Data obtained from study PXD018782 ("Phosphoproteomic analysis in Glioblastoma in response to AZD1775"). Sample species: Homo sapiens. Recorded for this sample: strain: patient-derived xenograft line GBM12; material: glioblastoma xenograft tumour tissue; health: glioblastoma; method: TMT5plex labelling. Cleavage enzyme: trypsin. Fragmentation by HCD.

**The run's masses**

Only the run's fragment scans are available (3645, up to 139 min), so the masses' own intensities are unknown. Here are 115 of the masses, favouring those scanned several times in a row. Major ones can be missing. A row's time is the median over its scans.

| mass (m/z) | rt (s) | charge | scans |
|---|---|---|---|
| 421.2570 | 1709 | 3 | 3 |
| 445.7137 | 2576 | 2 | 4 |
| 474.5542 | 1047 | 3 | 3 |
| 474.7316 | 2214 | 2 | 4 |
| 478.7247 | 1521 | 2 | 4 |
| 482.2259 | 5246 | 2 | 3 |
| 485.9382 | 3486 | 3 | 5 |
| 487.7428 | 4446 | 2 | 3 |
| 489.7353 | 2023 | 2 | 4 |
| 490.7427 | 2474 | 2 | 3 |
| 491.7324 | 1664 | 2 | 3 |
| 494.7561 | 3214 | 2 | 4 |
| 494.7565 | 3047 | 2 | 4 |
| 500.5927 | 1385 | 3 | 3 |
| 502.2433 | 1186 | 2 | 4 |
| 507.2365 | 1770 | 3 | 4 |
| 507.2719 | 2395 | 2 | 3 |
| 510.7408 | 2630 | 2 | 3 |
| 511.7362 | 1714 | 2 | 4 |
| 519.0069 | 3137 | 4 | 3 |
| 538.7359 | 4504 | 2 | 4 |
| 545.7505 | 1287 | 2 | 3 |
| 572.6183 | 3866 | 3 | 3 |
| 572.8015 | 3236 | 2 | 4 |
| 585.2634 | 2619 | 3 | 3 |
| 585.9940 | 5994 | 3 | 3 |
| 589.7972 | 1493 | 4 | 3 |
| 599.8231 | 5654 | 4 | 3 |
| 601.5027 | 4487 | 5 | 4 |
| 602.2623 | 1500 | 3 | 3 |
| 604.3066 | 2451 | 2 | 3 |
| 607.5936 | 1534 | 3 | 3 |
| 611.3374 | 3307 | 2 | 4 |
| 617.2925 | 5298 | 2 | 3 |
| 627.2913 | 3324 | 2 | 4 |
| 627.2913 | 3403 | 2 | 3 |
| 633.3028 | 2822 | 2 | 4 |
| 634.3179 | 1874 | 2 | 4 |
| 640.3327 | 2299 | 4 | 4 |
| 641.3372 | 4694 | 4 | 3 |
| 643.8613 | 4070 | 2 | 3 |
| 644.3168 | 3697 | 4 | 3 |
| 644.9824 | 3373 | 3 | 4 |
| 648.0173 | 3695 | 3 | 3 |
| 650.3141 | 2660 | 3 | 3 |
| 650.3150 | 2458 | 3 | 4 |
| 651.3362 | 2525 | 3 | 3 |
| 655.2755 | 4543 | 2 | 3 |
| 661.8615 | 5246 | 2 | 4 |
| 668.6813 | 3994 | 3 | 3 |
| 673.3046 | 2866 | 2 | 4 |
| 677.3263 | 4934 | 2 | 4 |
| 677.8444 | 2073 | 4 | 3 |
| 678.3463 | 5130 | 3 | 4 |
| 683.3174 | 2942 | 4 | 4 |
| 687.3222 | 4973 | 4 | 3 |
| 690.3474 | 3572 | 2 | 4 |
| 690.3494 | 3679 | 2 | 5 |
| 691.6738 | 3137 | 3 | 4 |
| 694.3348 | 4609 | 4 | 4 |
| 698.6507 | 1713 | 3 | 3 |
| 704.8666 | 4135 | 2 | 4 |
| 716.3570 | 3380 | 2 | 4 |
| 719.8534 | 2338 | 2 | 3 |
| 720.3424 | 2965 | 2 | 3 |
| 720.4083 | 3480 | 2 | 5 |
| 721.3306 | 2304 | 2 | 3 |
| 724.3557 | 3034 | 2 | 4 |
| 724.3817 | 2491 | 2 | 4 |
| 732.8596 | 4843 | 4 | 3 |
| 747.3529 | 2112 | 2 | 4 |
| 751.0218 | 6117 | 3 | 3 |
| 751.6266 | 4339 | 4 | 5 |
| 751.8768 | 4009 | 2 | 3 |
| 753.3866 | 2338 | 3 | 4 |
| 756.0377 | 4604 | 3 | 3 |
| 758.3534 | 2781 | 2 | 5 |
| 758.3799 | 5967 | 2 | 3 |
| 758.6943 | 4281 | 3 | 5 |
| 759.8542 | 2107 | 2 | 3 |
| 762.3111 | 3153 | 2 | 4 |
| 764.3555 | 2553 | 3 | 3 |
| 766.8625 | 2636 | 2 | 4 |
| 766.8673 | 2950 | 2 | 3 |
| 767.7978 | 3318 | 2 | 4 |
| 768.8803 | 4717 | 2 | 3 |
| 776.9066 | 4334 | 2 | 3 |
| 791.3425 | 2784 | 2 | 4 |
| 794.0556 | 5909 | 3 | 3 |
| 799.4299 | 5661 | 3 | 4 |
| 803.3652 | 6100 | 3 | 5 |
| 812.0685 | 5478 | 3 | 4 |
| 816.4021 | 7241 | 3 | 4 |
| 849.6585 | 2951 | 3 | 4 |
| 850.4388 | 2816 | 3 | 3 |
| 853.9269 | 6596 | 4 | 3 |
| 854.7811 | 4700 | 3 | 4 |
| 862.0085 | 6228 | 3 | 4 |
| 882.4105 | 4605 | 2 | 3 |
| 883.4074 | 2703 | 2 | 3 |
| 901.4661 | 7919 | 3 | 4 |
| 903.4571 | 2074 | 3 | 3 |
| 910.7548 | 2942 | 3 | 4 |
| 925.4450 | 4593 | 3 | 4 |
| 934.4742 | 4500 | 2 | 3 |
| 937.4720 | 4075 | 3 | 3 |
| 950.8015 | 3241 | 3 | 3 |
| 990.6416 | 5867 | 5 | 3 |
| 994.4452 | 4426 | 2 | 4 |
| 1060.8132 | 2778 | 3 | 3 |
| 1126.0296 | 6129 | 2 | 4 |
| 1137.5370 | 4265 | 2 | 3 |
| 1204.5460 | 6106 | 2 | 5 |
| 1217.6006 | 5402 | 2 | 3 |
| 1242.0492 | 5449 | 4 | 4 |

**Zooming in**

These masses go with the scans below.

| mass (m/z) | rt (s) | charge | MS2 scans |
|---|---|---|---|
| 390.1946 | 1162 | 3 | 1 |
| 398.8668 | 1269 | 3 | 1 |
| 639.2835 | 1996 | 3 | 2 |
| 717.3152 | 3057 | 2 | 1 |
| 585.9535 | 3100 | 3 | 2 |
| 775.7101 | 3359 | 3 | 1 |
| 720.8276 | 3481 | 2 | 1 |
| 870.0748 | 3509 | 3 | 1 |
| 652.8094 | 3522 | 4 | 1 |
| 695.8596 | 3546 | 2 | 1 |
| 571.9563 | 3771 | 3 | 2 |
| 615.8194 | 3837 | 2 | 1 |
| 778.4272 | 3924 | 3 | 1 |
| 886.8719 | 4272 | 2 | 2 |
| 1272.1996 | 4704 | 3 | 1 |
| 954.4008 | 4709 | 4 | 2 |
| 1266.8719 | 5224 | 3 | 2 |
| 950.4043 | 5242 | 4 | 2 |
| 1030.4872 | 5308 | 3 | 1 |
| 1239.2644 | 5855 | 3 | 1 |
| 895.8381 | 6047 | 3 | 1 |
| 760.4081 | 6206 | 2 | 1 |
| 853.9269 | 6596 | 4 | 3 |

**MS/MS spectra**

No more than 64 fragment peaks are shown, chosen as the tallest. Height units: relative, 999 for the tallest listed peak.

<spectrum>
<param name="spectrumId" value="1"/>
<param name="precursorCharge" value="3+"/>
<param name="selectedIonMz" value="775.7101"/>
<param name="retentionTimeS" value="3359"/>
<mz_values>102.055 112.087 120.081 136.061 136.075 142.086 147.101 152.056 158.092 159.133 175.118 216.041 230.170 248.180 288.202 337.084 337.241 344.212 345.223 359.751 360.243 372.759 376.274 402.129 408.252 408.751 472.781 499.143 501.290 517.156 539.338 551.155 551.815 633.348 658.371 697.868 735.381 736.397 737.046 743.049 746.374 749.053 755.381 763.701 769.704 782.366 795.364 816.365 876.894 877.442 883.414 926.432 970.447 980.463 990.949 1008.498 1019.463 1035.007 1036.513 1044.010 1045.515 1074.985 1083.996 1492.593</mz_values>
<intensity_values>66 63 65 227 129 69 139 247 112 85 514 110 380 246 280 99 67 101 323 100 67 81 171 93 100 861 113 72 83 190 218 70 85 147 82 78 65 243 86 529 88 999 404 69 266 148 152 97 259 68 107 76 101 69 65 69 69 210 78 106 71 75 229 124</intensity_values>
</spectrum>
Matched peaks: immonium E = 102.055, immonium R-NH3 = 112.087, immonium Y = 136.075, y1-NH3 = 158.092, y1 = 175.118, immonium Y(ph) = 216.041, tag ion = 230.170, y2 = 288.202, b1 = 344.212, y3 = 345.223, b3++ = 408.751, b4++ = 472.781, b5++ = 501.290, b6++ = 551.815, internal-K(tmt)DQG = 658.371, y6 = 736.397, precursor-H3PO4+++ = 743.049, precursor-H2O+++ = 769.704, b9++ = 795.364, b10++ = 876.894, b11++ = 926.432, y8 = 980.463, b12++ = 990.949, b13++ = 1019.463, y12-NH3 = 1492.593
First choice: (tmt)-NK(tmt)DQGTY(ph)EDYVEGLR - 50%; or (tmt)-NK(tmt)DQGTYEDY(ph)VEGLR - 50%
Same sequence; the site is what is uncertain.

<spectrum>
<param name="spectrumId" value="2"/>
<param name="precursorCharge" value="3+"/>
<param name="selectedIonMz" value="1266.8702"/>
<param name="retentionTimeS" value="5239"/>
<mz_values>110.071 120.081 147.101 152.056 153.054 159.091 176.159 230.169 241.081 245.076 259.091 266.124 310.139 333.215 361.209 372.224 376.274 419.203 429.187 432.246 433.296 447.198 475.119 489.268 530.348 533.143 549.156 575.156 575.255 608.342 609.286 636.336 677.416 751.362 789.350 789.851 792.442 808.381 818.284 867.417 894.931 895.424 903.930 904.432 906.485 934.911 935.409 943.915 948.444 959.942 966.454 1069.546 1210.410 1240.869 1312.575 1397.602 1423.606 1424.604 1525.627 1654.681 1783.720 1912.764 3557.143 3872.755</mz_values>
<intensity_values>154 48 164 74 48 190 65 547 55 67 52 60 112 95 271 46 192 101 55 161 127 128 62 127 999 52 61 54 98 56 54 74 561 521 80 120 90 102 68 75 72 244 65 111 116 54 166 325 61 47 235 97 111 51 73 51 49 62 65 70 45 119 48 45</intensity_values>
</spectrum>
Matched peaks: immonium H = 110.071, immonium F = 120.081, immonium W = 159.091, tag ion = 230.169, internal-EE-H2O = 241.081, internal-DE = 245.076, internal-EE = 259.091, internal-HQ = 266.124, internal-PPD = 310.139, a1 = 333.215, b1 = 361.209, y1 = 376.274, b2 = 432.246, y2 = 433.296, internal-PPDH = 447.198, b3 = 489.268, y3 = 530.348, internal-PPDHQ = 575.255, a4 = 608.342, b4 = 636.336, y4 = 677.416, b5 = 751.362, y10++ = 789.350, y10++ 13C = 789.851, y5 = 792.442, b6 = 808.381, internal-PPDHQY(ph) = 818.284, y6 = 906.485, y13-H2O++ = 934.911, y13-NH3++ = 935.409, y13++ = 943.915, b8-H2O = 948.444, b8 = 966.454, y7 = 1069.546, y8 = 1312.575, y9-NH3 = 1423.606, y9-NH3 13C = 1424.604, b13 = 1654.681, b14 = 1783.720, b15 = 1912.764
First choice: (tmt)-MAGFDGSAWDEEEEEPPDHQY(ph)YNDFPGK(tmt) - 95%

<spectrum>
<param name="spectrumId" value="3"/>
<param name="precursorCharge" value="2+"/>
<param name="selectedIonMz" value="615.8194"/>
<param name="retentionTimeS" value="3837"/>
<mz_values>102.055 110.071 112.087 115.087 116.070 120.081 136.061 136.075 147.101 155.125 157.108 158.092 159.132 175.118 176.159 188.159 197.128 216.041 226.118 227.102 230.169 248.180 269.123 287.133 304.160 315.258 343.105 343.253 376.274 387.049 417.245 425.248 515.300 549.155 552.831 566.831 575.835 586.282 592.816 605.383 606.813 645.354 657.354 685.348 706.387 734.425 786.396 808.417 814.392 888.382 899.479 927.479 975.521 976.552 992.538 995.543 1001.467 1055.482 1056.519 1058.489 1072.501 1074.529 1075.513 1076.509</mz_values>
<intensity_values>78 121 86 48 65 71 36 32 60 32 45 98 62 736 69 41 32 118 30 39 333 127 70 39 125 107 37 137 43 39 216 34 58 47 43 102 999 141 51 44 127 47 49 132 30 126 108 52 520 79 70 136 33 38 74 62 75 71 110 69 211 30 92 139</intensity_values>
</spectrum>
Matched peaks: immonium E = 102.055, immonium R-NH3 = 112.087, immonium Y = 136.075, y1-H2O = 157.108, y1-NH3 = 158.092, y1 = 175.118, immonium Y(ph) = 216.041, tag ion = 230.169, y2-NH3 = 287.133, y2 = 304.160, a1 = 315.258, internal-Y(ph)V = 343.105, b1 = 343.253, y3 = 417.245, precursor-H3PO4++ = 566.831, b2 = 586.282, precursor-H2O++ = 606.813, y5 = 645.354, a3 = 657.354, b3 = 685.348, a4 = 786.396, b4 = 814.392, y6 = 888.382, a5 = 899.479, b5 = 927.479, b6 = 1056.519
First choice: (tmt)-IY(ph)VEIER - 99%

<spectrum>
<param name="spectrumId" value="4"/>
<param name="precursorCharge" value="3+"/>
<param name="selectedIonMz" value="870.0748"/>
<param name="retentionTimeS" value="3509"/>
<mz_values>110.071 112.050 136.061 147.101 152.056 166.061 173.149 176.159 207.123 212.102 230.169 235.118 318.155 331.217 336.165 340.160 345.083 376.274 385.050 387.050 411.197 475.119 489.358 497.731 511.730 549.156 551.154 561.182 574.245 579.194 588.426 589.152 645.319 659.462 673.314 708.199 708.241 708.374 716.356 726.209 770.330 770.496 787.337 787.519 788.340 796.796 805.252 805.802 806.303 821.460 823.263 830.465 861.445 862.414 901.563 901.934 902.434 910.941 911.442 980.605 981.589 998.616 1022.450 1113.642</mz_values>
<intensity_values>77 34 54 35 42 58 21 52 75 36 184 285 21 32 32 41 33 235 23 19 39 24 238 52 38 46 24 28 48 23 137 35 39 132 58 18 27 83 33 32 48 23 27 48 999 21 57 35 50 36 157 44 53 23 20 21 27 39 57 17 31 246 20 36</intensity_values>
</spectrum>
Matched peaks: immonium H = 110.071, internal-PH-CO = 207.123, internal-PN = 212.102, tag ion = 230.169, internal-PH = 235.118, internal-PHT-H2O = 318.155, b1 = 331.217, internal-PHT = 336.165, internal-PNQ = 340.160, internal-TY(ph) = 345.083, y1 = 376.274, internal-PNQA = 411.197, y2 = 489.358, b6++ = 511.730, b2 = 574.245, internal-PHTY(ph) = 579.194, y3 = 588.426, internal-TY(ph)ED = 589.152, a3 = 645.319, y4 = 659.462, b3 = 673.314, internal-PHTY(ph)E = 708.241, b4-H2O = 770.330, y5-NH3 = 770.496, y5 = 787.519, b4 = 788.340, b10-H2O++ = 796.796, b10++ = 805.802, b10++ 13C = 806.303, internal-PHTY(ph)ED = 823.263, y12++ = 862.414, y6 = 901.563, y13-H2O++ = 901.934, y13-NH3++ = 902.434, y13++ = 910.941, y13++ 13C = 911.442, y7-NH3 = 981.589, y7 = 998.616, b6 = 1022.450, y8 = 1113.642
First choice: (tmt)-TY(ph)VDPHTY(ph)EDPNQAVLK(tmt) - 95%

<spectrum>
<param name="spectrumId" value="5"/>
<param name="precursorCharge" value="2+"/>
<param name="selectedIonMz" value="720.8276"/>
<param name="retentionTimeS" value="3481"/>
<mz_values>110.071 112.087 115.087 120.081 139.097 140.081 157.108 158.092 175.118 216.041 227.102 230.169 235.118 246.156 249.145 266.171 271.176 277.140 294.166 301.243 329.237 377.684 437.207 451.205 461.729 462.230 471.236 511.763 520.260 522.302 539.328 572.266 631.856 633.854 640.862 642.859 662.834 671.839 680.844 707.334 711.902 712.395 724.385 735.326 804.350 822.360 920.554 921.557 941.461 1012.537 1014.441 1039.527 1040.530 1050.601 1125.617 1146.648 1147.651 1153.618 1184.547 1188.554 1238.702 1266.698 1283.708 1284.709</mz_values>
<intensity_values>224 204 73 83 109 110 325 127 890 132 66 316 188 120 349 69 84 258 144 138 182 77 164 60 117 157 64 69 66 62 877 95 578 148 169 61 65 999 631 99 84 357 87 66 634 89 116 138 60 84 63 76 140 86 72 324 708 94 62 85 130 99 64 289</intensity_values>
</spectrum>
Matched peaks: immonium R-NH3 = 112.087, y1-H2O = 157.108, y1-NH3 = 158.092, y1 = 175.118, immonium Y(ph) = 216.041, tag ion = 230.169, y2 = 246.156, a1 = 301.243, b1 = 329.237, y5-NH3 = 522.302, y5 = 539.328, b2 = 572.266, precursor-H3PO4++ = 671.839, a3 = 707.334, b3 = 735.326, b4-H3PO4 = 804.350, y8-H3PO4 = 1014.441
First choice: (tmt)-VY(ph)YS(ph)PPVAR - 98%

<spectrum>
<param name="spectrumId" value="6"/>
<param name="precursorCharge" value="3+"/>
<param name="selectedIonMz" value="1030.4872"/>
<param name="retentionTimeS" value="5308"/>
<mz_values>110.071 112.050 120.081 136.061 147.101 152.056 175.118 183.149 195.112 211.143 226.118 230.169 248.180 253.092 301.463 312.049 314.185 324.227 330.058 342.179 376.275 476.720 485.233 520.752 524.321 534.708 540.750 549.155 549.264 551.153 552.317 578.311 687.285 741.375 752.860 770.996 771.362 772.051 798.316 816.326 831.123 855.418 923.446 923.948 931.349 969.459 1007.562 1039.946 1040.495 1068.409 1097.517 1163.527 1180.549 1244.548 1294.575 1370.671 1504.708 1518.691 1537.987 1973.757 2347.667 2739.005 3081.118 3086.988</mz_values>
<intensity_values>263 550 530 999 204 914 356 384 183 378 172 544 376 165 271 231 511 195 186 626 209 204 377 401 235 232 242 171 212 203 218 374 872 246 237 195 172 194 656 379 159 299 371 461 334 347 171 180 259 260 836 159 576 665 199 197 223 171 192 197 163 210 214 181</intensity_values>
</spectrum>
Matched peaks: immonium H = 110.071, immonium F = 120.081, y1 = 175.118, tag ion = 230.169, internal-PII = 324.227, internal-PPF = 342.179, y8++ = 534.708, internal-PPFPI = 552.317, b3 = 578.311, y5 = 687.285, b4 = 741.375, y12++ = 752.860, y6-H2O = 798.316, y6 = 816.326, b5 = 855.418, y15++ = 923.446, y15++ 13C = 923.948, y7 = 931.349, b6 = 969.459, b7 = 1040.495, y8 = 1068.409, b8 = 1097.517, b9-CH4SO = 1180.549, b9 = 1244.548, y10 = 1294.575, y12 = 1504.708
First choice: (tmt)-FNSYNNAGM(ox)PPFPIIIHDEPTY(ph)AR - 99%

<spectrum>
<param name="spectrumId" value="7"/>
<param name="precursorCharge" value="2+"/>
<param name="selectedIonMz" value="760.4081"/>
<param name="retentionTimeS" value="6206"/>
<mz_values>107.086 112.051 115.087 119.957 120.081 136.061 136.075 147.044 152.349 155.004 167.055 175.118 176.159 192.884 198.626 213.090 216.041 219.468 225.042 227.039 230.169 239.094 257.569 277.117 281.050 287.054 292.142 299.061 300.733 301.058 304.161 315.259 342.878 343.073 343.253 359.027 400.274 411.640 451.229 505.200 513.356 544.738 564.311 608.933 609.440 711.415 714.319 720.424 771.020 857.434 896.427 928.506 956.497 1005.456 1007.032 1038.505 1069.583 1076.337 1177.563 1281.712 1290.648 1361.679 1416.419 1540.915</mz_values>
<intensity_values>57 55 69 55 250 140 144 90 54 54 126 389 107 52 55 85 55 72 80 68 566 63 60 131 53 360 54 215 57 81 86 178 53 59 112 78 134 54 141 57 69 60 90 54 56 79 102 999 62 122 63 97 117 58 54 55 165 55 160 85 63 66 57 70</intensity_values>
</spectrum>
Matched peaks: immonium F = 120.081, immonium Y = 136.075, y1 = 175.118, immonium Y(ph) = 216.041, tag ion = 230.169, y2 = 304.161, a1 = 315.259, b1 = 343.253, b2 = 400.274, y3 = 451.229, b3 = 513.356, y4 = 564.311, precursor-H3PO4++ = 711.415, b5 = 857.434, a6 = 928.506, b6 = 956.497, b7 = 1069.583, y9 = 1177.563
First choice: (tmt)-LGIY(ph)TVLFER - 99%

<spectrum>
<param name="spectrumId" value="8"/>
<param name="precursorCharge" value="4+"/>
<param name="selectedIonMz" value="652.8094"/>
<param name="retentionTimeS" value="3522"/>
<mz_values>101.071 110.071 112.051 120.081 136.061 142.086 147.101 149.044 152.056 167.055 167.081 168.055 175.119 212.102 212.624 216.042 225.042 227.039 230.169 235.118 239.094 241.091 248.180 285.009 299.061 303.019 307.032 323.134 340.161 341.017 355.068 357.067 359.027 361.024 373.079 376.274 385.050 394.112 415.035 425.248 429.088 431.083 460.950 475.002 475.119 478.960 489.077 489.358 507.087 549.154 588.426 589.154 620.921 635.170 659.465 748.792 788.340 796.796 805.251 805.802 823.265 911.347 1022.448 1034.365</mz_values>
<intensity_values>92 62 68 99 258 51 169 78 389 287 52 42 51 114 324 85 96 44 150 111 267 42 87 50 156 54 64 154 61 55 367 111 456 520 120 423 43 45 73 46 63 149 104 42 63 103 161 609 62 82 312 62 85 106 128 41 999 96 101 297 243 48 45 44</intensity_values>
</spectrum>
The same neutral mass as scan 4, in a different charge state and at about the same time. Recurring here: scan 4's b4, b6, b10++, y1, y2, y3 and y4.
Matched peaks: immonium Q = 101.071, immonium H = 110.071, immonium Y(ph) = 216.042, tag ion = 230.169, internal-PNQ = 340.161, y1 = 376.274, y2 = 489.358, y3 = 588.426, internal-TY(ph)ED = 589.154, y4 = 659.465, b4 = 788.340, b10-H2O++ = 796.796, b10++ = 805.802, internal-PHTY(ph)ED = 823.265, b12++ = 911.347, b6 = 1022.448
First choice: (tmt)-TY(ph)VDPHTY(ph)EDPNQAVLK(tmt) - 95%

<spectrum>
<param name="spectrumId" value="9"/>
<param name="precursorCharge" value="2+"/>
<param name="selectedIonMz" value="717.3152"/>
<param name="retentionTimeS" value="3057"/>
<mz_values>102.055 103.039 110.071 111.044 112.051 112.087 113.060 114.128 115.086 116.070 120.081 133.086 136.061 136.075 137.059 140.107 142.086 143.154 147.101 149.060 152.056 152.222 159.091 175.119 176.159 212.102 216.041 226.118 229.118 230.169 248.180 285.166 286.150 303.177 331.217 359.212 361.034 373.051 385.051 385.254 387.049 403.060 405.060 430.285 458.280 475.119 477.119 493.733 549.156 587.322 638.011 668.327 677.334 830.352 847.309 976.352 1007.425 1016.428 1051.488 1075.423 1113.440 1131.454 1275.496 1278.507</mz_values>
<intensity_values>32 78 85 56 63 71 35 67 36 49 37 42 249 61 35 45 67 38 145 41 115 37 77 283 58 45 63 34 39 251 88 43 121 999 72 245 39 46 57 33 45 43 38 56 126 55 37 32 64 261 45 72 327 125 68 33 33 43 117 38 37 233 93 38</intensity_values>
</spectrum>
Matched peaks: immonium E = 102.055, immonium R-NH3 = 112.087, immonium Y = 136.075, immonium W = 159.091, y1 = 175.119, immonium Y(ph) = 216.041, internal-VE = 229.118, tag ion = 230.169, y2-H2O = 285.166, y2-NH3 = 286.150, y2 = 303.177, a1 = 331.217, b1 = 359.212, a2 = 430.285, b2 = 458.280, b3 = 587.322, precursor-H3PO4++ = 668.327, b4 = 830.352, y5 = 847.309, y6 = 976.352, b5 = 1016.428, y7 = 1075.423, b6-H2O = 1113.440, b6 = 1131.454
First choice: (tmt)-EVEY(ph)WDQR - 99%

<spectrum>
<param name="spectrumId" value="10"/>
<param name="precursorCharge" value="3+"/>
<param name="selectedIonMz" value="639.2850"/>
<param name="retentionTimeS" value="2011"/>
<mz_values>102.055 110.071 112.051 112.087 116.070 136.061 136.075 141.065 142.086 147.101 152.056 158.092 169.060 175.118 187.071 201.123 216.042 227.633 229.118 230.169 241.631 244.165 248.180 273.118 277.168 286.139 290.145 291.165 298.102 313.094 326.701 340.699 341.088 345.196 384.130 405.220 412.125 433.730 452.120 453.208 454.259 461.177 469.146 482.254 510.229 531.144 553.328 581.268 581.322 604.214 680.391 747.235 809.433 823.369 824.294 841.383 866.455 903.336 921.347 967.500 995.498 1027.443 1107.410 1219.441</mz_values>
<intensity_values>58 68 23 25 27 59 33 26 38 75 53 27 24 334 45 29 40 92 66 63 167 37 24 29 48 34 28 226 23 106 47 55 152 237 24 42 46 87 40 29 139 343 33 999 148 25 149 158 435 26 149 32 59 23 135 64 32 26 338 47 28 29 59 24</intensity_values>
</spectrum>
Matched peaks: immonium E = 102.055, immonium H = 110.071, immonium R-NH3 = 112.087, immonium Y = 136.075, y1-NH3 = 158.092, internal-EG-H2O = 169.060, y1 = 175.118, internal-EG = 187.071, internal-VE-CO = 201.123, immonium Y(ph) = 216.042, internal-VE = 229.118, tag ion = 230.169, b2++ = 241.631, y2-NH3 = 273.118, internal-VEG = 286.139, y2 = 290.145, b3++ = 291.165, internal-PY(ph)-CO = 313.094, b4++ = 340.699, internal-PY(ph) = 341.088, b1 = 345.196, b5++ = 405.220, internal-PY(ph)A = 412.125, b6++ = 433.730, y3 = 453.208, a2 = 454.259, y7++ = 461.177, internal-PY(ph)AG = 469.146, b2 = 482.254, y4 = 510.229, a3 = 553.328, y5 = 581.268, b3 = 581.322, b4 = 680.391, internal-PY(ph)AGYD = 747.235, b5 = 809.433, y6 = 824.294, b6 = 866.455, y7-H2O = 903.336, y7 = 921.347, a7 = 967.500, b7 = 995.498, y9 = 1107.410
First choice: (tmt)-DHVVEGEPY(ph)AGYDR - 99%

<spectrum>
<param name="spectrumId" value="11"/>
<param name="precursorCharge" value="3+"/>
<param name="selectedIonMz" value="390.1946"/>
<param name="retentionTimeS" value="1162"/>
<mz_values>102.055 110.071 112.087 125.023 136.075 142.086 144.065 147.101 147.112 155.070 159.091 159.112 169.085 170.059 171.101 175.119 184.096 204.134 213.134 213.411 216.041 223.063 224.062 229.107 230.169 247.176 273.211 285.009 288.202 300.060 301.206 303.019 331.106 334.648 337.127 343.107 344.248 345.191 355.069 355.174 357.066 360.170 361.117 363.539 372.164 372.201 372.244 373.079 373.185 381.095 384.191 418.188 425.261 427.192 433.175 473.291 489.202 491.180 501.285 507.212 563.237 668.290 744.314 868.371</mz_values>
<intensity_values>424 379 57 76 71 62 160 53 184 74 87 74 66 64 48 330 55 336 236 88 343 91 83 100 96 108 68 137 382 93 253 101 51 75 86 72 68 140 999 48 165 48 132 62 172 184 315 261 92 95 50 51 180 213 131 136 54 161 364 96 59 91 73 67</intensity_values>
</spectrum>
Matched peaks: immonium E = 102.055, immonium H = 110.071, immonium R-NH3 = 112.087, immonium Y = 136.075, y1 = 175.119, y3++ = 213.134, immonium Y(ph) = 216.041, tag ion = 230.169, a1 = 273.211, y2 = 288.202, b1 = 301.206, y4++ = 334.648, a2 = 344.248, b2 = 372.244, precursor-H2O+++ = 384.191, y3 = 425.261, a3 = 473.291, b3 = 501.285, y4 = 668.290, b4 = 744.314, y6 = 868.371
First choice: (tmt)-AAEY(ph)HLR - 99%

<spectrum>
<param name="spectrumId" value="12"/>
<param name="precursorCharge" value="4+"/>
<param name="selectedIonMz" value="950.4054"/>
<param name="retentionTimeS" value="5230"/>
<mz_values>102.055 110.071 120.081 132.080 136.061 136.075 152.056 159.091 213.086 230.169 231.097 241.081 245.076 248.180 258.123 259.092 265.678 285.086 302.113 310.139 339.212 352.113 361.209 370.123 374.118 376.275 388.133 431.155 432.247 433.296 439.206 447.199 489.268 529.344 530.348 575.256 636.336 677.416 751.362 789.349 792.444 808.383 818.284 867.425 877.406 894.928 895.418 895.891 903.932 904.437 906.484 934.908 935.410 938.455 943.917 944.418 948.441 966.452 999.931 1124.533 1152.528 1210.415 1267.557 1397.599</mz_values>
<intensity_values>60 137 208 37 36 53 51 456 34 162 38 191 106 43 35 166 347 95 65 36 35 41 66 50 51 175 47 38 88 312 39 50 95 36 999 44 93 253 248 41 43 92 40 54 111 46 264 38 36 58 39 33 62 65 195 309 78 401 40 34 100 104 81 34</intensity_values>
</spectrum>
Same neutral mass as scan 2, in a different charge state and at about the same time. Shared peaks include scan 2's y1, y2, y3, y4, y5, y6, y10++ and y13++.
Matched peaks: immonium E = 102.055, immonium H = 110.071, immonium F = 120.081, immonium Y = 136.075, immonium W = 159.091, internal-PD = 213.086, tag ion = 230.169, internal-EE-CO = 231.097, internal-EE-H2O = 241.081, internal-DE = 245.076, internal-AW = 258.123, internal-EE = 259.092, y3++ = 265.678, internal-WD = 302.113, internal-PPD = 310.139, y4++ = 339.212, b1 = 361.209, internal-EEE-H2O = 370.123, internal-DEE = 374.118, y1 = 376.275, internal-EEE = 388.133, internal-WDE = 431.155, b2 = 432.247, y2 = 433.296, internal-PPDH = 447.199, b3 = 489.268, y3 = 530.348, internal-PPDHQ = 575.256, b4 = 636.336, y4 = 677.416, b5 = 751.362, y10++ = 789.349, y5 = 792.444, b6 = 808.383, internal-PPDHQY(ph) = 818.284, a7 = 867.425, b7-H2O = 877.406, b7 = 895.418, y6 = 906.484, y13-H2O++ = 934.908, y13-NH3++ = 935.410, a8 = 938.455, y13++ = 943.917, y13++ 13C = 944.418, b8-H2O = 948.441, b8 = 966.452, y14-NH3++ = 999.931, a9 = 1124.533, b9 = 1152.528, b10 = 1267.557
First choice: (tmt)-MAGFDGSAWDEEEEEPPDHQY(ph)YNDFPGK(tmt) - 55%; or (tmt)-MAGFDGSAWDEEEEEPPDHQYY(ph)NDFPGK(tmt) - 45%
Same sequence; the site is what is uncertain.

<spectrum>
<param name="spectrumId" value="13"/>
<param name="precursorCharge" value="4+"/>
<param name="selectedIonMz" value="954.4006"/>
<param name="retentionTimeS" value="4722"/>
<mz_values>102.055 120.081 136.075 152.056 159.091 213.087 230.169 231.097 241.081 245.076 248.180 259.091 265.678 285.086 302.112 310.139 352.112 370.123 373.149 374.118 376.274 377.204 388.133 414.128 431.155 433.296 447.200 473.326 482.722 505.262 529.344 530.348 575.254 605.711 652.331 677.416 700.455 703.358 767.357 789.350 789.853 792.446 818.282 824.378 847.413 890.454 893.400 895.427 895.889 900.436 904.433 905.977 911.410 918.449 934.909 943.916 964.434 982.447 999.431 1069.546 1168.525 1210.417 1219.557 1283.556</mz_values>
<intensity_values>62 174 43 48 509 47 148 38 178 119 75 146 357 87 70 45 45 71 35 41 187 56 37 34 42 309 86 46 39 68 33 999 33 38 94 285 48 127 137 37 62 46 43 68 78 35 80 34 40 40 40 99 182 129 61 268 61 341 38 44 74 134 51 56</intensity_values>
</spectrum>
Relative to scan 2, the neutral mass is about 15.98 Da heavier. The peaks in common include scan 2's y1, y2, y3, y4, y5, y7, y10++ and y13++. Shifted by that mass: that scan's b1 to 377.204, b3 to 505.262, b4 to 652.331, b5 to 767.357, b6 to 824.378.
Matched peaks: immonium E = 102.055, immonium F = 120.081, immonium Y = 136.075, immonium W = 159.091, internal-PD = 213.087, tag ion = 230.169, internal-EE-CO = 231.097, internal-EE-H2O = 241.081, internal-DE = 245.076, internal-EE = 259.091, y3++ = 265.678, internal-WD = 302.112, internal-PPD = 310.139, internal-EEE-H2O = 370.123, internal-AWD = 373.149, internal-DEE = 374.118, y1 = 376.274, b1 = 377.204, internal-EEE = 388.133, internal-WDE = 431.155, y2 = 433.296, internal-PPDH = 447.200, b3 = 505.262, y3 = 530.348, internal-PPDHQ = 575.254, b4 = 652.331, y4 = 677.416, b5-CH4SO = 703.358, b5 = 767.357, y10++ = 789.350, y10++ 13C = 789.853, y5 = 792.446, internal-PPDHQY(ph) = 818.282, b6 = 824.378, b7-CH4SO = 847.413, b7-H2O = 893.400, b7 = 911.410, b8-CH4SO = 918.449, y13-H2O++ = 934.909, y13++ = 943.916, b8-H2O = 964.434, b8 = 982.447, y14-H2O++ = 999.431, y7 = 1069.546, b9 = 1168.525, b10-CH4SO = 1219.557, b10 = 1283.556
First choice: (tmt)-M(ox)AGFDGSAWDEEEEEPPDHQY(ph)YNDFPGK(tmt) - 95%; or (tmt)-M(ox)AGFDGSAWDEEEEEPPDHQYY(ph)NDFPGK(tmt) - 5%
Same sequence; the site is what is uncertain.

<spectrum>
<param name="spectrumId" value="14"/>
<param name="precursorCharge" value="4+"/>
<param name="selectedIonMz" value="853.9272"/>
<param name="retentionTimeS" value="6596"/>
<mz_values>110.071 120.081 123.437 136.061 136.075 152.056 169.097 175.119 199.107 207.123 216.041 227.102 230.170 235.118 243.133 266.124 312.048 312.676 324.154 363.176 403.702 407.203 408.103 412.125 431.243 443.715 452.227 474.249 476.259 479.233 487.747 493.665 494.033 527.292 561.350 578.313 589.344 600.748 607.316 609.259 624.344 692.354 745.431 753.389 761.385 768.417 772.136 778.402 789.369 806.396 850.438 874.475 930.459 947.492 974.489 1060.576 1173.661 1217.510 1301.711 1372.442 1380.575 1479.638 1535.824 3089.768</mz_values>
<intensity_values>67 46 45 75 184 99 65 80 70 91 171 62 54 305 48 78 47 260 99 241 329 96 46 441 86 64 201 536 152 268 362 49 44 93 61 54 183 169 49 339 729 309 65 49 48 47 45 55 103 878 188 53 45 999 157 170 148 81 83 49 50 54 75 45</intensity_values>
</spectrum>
Matched peaks: immonium H = 110.071, immonium F = 120.081, immonium Y = 136.075, internal-PA = 169.097, y1 = 175.119, internal-PE-CO = 199.107, internal-PH-CO = 207.123, immonium Y(ph) = 216.041, internal-PE = 227.102, tag ion = 230.170, internal-PH = 235.118, internal-LE = 243.133, internal-HQ = 266.124, y6++ = 312.676, internal-PPE = 324.154, internal-PHQ = 363.176, internal-PAY(ph) = 412.125, b2 = 431.243, y9++ = 474.249, internal-PHQL = 476.259, y5 = 527.292, b3 = 578.313, internal-PHQLL = 589.344, y6-NH3 = 607.316, y6 = 624.344, b4 = 692.354, y7 = 753.389, y14++ = 768.417, a5 = 778.402, b5-NH3 = 789.369, b5 = 806.396, y8 = 850.438, y9-NH3 = 930.459, y9 = 947.492, b7 = 974.489, y10 = 1060.576, y11 = 1173.661, b8 = 1217.510, y12 = 1301.711, b9 = 1380.575, b10 = 1479.638, y14 = 1535.824
First choice: (tmt)-NSFNNPAY(ph)YVLEGVPHQLLPPEPPSPAR - 98%

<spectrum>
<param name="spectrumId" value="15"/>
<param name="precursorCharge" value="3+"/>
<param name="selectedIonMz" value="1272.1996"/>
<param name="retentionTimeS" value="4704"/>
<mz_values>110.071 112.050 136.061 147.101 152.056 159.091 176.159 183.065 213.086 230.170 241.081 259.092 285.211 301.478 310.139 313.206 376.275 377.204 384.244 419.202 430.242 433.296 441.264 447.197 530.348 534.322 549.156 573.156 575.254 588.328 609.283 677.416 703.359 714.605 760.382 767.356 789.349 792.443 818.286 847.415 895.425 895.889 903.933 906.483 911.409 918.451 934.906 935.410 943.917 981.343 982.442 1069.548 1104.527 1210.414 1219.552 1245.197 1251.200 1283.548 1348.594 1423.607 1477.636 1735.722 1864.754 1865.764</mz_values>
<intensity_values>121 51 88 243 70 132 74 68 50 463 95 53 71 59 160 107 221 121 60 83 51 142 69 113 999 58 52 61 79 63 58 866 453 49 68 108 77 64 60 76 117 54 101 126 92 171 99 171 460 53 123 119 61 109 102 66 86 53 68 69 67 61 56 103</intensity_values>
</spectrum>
Same neutral mass as scan 13, in a different charge state and at about the same time. Recurring here: scan 13's y1, y2, y3, y4, y5, y7, y10++ and y13++.
Matched peaks: immonium H = 110.071, immonium W = 159.091, internal-PD = 213.086, tag ion = 230.170, internal-EE-H2O = 241.081, internal-EE = 259.092, internal-PPD = 310.139, y1 = 376.275, b1 = 377.204, b2-CH4SO = 384.244, y2 = 433.296, b3-CH4SO = 441.264, internal-PPDH = 447.197, y3 = 530.348, internal-PPDHQ = 575.254, b4-CH4SO = 588.328, y4 = 677.416, b5-CH4SO = 703.359, b6-CH4SO = 760.382, b5 = 767.356, y10++ = 789.349, y5 = 792.443, internal-PPDHQY(ph) = 818.286, b7-CH4SO = 847.415, y6 = 906.483, b7 = 911.409, b8-CH4SO = 918.451, y13-H2O++ = 934.906, y13-NH3++ = 935.410, y13++ = 943.917, b8 = 982.442, y7 = 1069.548, b9-CH4SO = 1104.527, b10-CH4SO = 1219.552, b10 = 1283.548, b11-CH4SO = 1348.594, y9-NH3 = 1423.607, b12-CH4SO = 1477.636, b14-CH4SO = 1735.722, b15-CH4SO = 1864.754, b15-CH4SO 13C = 1865.764
First choice: (tmt)-M(ox)AGFDGSAWDEEEEEPPDHQY(ph)YNDFPGK(tmt) - 95%

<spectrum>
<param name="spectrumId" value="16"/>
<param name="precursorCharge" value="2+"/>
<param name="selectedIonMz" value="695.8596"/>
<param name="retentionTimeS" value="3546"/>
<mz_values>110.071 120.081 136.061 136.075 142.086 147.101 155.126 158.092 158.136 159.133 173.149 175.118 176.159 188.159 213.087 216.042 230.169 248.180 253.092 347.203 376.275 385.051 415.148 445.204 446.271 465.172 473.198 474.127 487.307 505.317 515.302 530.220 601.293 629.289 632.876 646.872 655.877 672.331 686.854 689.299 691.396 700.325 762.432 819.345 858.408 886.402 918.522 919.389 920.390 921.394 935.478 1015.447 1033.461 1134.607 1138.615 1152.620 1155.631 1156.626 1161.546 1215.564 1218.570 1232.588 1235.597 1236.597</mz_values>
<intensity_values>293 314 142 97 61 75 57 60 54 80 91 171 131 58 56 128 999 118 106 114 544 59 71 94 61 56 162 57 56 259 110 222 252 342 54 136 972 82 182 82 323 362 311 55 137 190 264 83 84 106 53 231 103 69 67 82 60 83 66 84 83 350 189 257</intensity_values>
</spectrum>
Matched peaks: immonium Y = 136.075, immonium Y(ph) = 216.042, tag ion = 230.169, y1 = 376.275, a1 = 445.204, b1 = 473.198, y2-H2O = 487.307, y2 = 505.317, b2 = 530.220, a3 = 601.293, b3 = 629.289, precursor-H3PO4++ = 646.872, a4 = 672.331, precursor-H2O++ = 686.854, y3 = 691.396, b4 = 700.325, y4 = 762.432, a5 = 858.408, b5 = 886.402, y6 = 918.522, b6 = 1015.447
First choice: (tmt)-Y(ph)GVAWEK(tmt) - 99%

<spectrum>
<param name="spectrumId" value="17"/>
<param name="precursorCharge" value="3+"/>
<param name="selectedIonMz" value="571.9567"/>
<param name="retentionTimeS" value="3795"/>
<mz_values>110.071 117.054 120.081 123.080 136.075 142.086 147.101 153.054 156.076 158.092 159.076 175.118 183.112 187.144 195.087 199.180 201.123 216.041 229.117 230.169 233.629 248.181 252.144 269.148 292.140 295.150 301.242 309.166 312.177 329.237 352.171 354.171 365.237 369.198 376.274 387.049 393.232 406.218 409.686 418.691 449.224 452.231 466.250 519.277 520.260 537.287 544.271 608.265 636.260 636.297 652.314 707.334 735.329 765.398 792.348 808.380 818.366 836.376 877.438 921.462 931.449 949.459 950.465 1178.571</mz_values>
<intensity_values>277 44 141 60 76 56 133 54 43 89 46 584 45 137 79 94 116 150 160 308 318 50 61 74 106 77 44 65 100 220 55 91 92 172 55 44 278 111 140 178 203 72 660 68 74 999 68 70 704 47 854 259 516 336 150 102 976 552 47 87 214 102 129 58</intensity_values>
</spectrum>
Matched peaks: immonium H = 110.071, immonium Y = 136.075, y1-NH3 = 158.092, y1 = 175.118, internal-VT-H2O = 183.112, internal-GH = 195.087, internal-VT = 201.123, immonium Y(ph) = 216.041, internal-ID = 229.117, tag ion = 230.169, y4++ = 233.629, y5++ = 269.148, internal-PGH = 292.140, y2-NH3 = 295.150, y2 = 312.177, y3-NH3 = 352.171, a1 = 365.237, y3 = 369.198, b1 = 393.232, y4-NH3 = 449.224, y4 = 466.250, y5-NH3 = 520.260, y5 = 537.287, a2 = 608.265, b2 = 636.260, y6 = 652.314, a3 = 707.334, b3 = 735.329, y7 = 765.398, a4 = 808.380, b4-H2O = 818.366, b4 = 836.376, a5 = 921.462, b5-H2O = 931.449, b5 = 949.459
First choice: (tmt)-YY(ph)VTIIDAPGHR - 90%; or (tmt)-Y(ph)YVTIIDAPGHR - 10%
Same sequence; the site is what is uncertain.

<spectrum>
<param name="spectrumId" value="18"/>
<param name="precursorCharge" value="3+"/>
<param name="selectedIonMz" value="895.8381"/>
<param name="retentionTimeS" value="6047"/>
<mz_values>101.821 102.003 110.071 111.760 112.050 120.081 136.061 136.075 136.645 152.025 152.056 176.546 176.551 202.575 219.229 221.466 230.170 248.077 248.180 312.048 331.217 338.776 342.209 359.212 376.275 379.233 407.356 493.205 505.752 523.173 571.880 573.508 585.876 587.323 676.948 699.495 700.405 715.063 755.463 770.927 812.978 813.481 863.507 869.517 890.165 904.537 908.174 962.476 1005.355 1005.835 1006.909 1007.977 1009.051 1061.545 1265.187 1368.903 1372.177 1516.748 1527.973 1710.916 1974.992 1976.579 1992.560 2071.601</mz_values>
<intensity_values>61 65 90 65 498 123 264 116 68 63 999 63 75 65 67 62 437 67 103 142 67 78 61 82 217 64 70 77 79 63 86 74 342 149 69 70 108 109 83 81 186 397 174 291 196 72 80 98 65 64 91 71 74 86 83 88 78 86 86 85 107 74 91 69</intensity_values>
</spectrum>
Matched peaks: immonium Y = 136.075, tag ion = 230.170, a1 = 331.217, b1 = 359.212, y1 = 376.275, b6++ = 585.876, b3 = 587.323, b4 = 700.405, b9++ = 755.463, b10++ = 812.978, precursor-NH3+++ = 890.165, y5 = 962.476, y6 = 1061.545
First choice: (tmt)-EVELLK(tmt)PIEDVTIY(ph)EK(tmt) - 99%

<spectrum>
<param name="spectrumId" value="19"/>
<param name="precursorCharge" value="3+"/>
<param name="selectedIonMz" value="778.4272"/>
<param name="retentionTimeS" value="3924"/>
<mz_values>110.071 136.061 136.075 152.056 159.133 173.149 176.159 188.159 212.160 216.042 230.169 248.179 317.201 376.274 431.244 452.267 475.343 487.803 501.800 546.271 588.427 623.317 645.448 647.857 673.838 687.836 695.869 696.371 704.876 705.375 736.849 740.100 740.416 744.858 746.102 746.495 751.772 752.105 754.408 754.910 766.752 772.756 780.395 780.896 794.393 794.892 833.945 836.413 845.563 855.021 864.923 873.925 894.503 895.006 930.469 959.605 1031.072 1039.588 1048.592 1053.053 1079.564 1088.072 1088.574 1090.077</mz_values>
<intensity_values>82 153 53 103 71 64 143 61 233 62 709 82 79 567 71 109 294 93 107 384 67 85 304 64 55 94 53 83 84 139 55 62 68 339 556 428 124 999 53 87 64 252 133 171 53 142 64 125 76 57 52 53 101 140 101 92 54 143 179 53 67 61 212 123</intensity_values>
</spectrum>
Matched peaks: immonium Y = 136.075, immonium Y(ph) = 216.042, tag ion = 230.169, b1 = 317.201, y1 = 376.274, b2 = 431.244, b4++ = 452.267, y2 = 475.343, b5++ = 501.800, b3 = 546.271, y3 = 588.427, b6++ = 623.317, y4 = 645.448, b7++ = 687.836, b8++ = 744.858, y5 = 746.495, precursor-NH3+++ = 772.756, b9++ = 794.393, y6 = 845.563, y11++ = 894.503, y11++ 13C = 895.006, y7 = 959.605
First choice: (tmt)-SNDK(tmt)VY(ph)ENVTGLVK(tmt) - 99%

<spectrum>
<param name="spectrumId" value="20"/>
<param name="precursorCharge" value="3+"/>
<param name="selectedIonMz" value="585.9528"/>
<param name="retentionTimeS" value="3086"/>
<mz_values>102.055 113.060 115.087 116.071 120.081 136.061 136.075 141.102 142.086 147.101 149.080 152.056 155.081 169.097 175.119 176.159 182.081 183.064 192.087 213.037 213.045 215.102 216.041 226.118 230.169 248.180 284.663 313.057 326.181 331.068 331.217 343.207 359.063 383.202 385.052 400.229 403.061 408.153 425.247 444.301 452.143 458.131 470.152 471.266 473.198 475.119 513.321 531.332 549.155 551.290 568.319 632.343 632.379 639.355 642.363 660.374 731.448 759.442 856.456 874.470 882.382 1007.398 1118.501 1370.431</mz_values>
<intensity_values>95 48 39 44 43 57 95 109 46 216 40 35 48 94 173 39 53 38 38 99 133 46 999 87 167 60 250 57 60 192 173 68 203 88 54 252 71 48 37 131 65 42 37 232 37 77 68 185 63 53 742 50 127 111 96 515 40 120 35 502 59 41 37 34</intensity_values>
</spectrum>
Matched peaks: immonium E = 102.055, immonium Y = 136.075, internal-AP-CO = 141.102, internal-GP = 155.081, internal-AP = 169.097, y1 = 175.119, internal-VD = 215.102, immonium Y(ph) = 216.041, internal-PAG = 226.118, tag ion = 230.169, y6++ = 284.663, y3-NH3 = 326.181, internal-DY(ph)-CO = 331.068, b1 = 331.217, y3 = 343.207, internal-DY(ph) = 359.063, y4-NH3 = 383.202, y4 = 400.229, b2 = 444.301, internal-VDY(ph) = 458.131, y5 = 471.266, b3-H2O = 513.321, b3 = 531.332, y6-NH3 = 551.290, y6 = 568.319, a4 = 632.379, y7 = 639.355, b4-H2O = 642.363, b4 = 660.374, a5 = 731.448, b5 = 759.442, b6-H2O = 856.456, b6 = 874.470, y8 = 882.382
First choice: (tmt)-TLSEVDY(ph)APAGPAR - 99%

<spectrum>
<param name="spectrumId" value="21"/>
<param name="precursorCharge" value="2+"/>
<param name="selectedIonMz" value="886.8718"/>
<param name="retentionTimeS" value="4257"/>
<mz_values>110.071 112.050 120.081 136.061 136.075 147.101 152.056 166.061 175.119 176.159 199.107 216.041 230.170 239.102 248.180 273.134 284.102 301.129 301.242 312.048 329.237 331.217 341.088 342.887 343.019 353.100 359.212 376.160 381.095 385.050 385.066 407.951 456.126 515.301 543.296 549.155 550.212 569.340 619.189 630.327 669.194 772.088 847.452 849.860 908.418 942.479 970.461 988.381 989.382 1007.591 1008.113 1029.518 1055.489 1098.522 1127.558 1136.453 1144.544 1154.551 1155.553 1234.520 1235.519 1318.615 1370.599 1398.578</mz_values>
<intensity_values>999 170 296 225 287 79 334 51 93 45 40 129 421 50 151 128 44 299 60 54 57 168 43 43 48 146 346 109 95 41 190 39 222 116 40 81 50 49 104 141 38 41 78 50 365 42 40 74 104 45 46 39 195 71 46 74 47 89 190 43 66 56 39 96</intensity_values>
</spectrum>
Matched peaks: immonium H = 110.071, immonium F = 120.081, immonium Y = 136.075, immonium Y(ph) = 216.041, tag ion = 230.170, y2 = 239.102, internal-HY-CO = 273.134, internal-HY = 301.129, a1 = 331.217, internal-Y(ph)H-CO = 353.100, b1 = 359.212, y3 = 376.160, internal-Y(ph)H = 381.095, a3 = 515.301, b3 = 543.296, internal-PSSYD = 550.212, y4 = 619.189, b4 = 630.327, b6 = 908.418, b7 = 1055.489, b8 = 1154.551
First choice: (tmt)-EPSSYDFVY(ph)HYG - 90%; or (tmt)-EPSSYDFVYHY(ph)G - 5%
Same sequence; the site is what is uncertain.

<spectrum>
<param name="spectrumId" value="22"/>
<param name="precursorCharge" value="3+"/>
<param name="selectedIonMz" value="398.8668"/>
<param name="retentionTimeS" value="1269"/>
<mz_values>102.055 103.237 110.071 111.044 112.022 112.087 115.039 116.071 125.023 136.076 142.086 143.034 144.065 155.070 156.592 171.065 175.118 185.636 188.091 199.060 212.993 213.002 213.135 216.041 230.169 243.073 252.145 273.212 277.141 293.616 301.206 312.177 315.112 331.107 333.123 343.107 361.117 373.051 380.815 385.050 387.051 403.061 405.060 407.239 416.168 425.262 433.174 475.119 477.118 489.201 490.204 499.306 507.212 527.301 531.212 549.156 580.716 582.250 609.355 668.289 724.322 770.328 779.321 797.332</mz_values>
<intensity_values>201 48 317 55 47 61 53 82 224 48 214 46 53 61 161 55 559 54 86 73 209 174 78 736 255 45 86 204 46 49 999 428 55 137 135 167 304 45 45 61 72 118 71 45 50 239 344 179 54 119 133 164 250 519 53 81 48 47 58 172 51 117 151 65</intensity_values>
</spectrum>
Matched peaks: immonium E = 102.055, immonium H = 110.071, immonium R-NH3 = 112.087, immonium Y = 136.076, y2++ = 156.592, y1 = 175.118, y3++ = 213.135, immonium Y(ph) = 216.041, tag ion = 230.169, a1 = 273.212, b1 = 301.206, y2 = 312.177, y3 = 425.262, a3 = 499.306, b3 = 527.301, y4 = 668.289, b4 = 770.328, y5-H2O = 779.321, y5 = 797.332
First choice: (tmt)-APEY(ph)LHR - 99%

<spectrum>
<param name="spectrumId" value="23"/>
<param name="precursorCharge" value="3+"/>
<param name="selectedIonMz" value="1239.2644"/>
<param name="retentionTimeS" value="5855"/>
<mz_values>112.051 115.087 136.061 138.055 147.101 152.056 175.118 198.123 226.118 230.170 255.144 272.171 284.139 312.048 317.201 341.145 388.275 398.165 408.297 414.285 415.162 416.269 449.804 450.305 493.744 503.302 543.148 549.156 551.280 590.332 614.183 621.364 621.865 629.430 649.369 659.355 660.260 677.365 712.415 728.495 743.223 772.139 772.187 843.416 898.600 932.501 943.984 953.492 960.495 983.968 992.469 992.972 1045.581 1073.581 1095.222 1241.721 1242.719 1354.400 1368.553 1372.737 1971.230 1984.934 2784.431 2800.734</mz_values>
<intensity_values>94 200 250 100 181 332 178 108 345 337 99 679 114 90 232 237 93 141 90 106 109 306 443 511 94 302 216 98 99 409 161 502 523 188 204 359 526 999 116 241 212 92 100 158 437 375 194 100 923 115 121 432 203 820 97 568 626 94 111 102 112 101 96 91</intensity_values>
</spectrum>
Matched peaks: y1 = 175.118, internal-PQ-CO = 198.123, internal-PQ = 226.118, tag ion = 230.170, y2-NH3 = 255.144, y2 = 272.171, internal-PW = 284.139, b1 = 317.201, internal-PQD = 341.145, a2 = 388.275, internal-PQDG = 398.165, y5++ = 414.285, internal-PMDA = 415.162, b2 = 416.269, y6++ = 449.804, b3 = 503.302, internal-PSDY(ph) = 543.148, b4 = 590.332, internal-PSDY(ph)A = 614.183, y9++ = 621.364, y9++ 13C = 621.865, y3 = 629.430, a5 = 649.369, b5-H2O = 659.355, internal-PQDGFD = 660.260, b5 = 677.365, y4 = 728.495, internal-PSDY(ph)AE = 743.223, y6 = 898.600, a7 = 932.501, b7 = 960.495, y15-NH3++ = 983.968, y15++ = 992.469, a8 = 1045.581, b8 = 1073.581, y9 = 1241.721, y9 13C = 1242.719
First choice: (tmt)-SVSSSPWLPQDGFDPSDY(ph)AEPMDAVVK(tmt)PR - 90%; or (tmt)-SVSSSPWLPQDGFDPS(ph)DYAEPMDAVVK(tmt)PR - 10%
Same sequence; the site is what is uncertain.

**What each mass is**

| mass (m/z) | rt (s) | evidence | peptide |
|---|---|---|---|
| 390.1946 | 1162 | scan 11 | (tmt)-AAEY(ph)HLR |
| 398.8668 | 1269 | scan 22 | (tmt)-APEY(ph)LHR |
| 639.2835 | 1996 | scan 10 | (tmt)-DHVVEGEPY(ph)AGYDR |
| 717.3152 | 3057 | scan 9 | (tmt)-EVEY(ph)WDQR |
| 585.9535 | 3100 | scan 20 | (tmt)-TLSEVDY(ph)APAGPAR |
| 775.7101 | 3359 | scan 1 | (tmt)-NK(tmt)DQGTY(ph)EDYVEGLR (site uncertain) |
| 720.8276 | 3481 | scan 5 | (tmt)-VY(ph)YS(ph)PPVAR |
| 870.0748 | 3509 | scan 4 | (tmt)-TY(ph)VDPHTY(ph)EDPNQAVLK(tmt) |
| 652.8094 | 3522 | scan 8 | (tmt)-TY(ph)VDPHTY(ph)EDPNQAVLK(tmt) |
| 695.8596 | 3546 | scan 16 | (tmt)-Y(ph)GVAWEK(tmt) |
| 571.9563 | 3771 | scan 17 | (tmt)-YY(ph)VTIIDAPGHR (site uncertain) |
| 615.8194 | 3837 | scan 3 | (tmt)-IY(ph)VEIER |
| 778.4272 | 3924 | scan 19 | (tmt)-SNDK(tmt)VY(ph)ENVTGLVK(tmt) |
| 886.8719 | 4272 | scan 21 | (tmt)-EPSSYDFVY(ph)HYG (site uncertain) |
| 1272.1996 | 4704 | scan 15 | (tmt)-M(ox)AGFDGSAWDEEEEEPPDHQY(ph)YNDFPGK(tmt) |
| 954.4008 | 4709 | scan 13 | (tmt)-M(ox)AGFDGSAWDEEEEEPPDHQY(ph)YNDFPGK(tmt) (site uncertain) |
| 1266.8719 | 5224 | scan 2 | (tmt)-MAGFDGSAWDEEEEEPPDHQY(ph)YNDFPGK(tmt) |
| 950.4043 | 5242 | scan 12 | (tmt)-MAGFDGSAWDEEEEEPPDHQY(ph)YNDFPGK(tmt) (site uncertain) |
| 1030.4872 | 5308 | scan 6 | (tmt)-FNSYNNAGM(ox)PPFPIIIHDEPTY(ph)AR |
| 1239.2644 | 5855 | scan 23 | (tmt)-SVSSSPWLPQDGFDPSDY(ph)AEPMDAVVK(tmt)PR (site uncertain) |
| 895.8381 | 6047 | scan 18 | (tmt)-EVELLK(tmt)PIEDVTIY(ph)EK(tmt) |
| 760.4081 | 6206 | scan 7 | (tmt)-LGIY(ph)TVLFER |
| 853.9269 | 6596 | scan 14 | (tmt)-NSFNNPAY(ph)YVLEGVPHQLLPPEPPSPAR |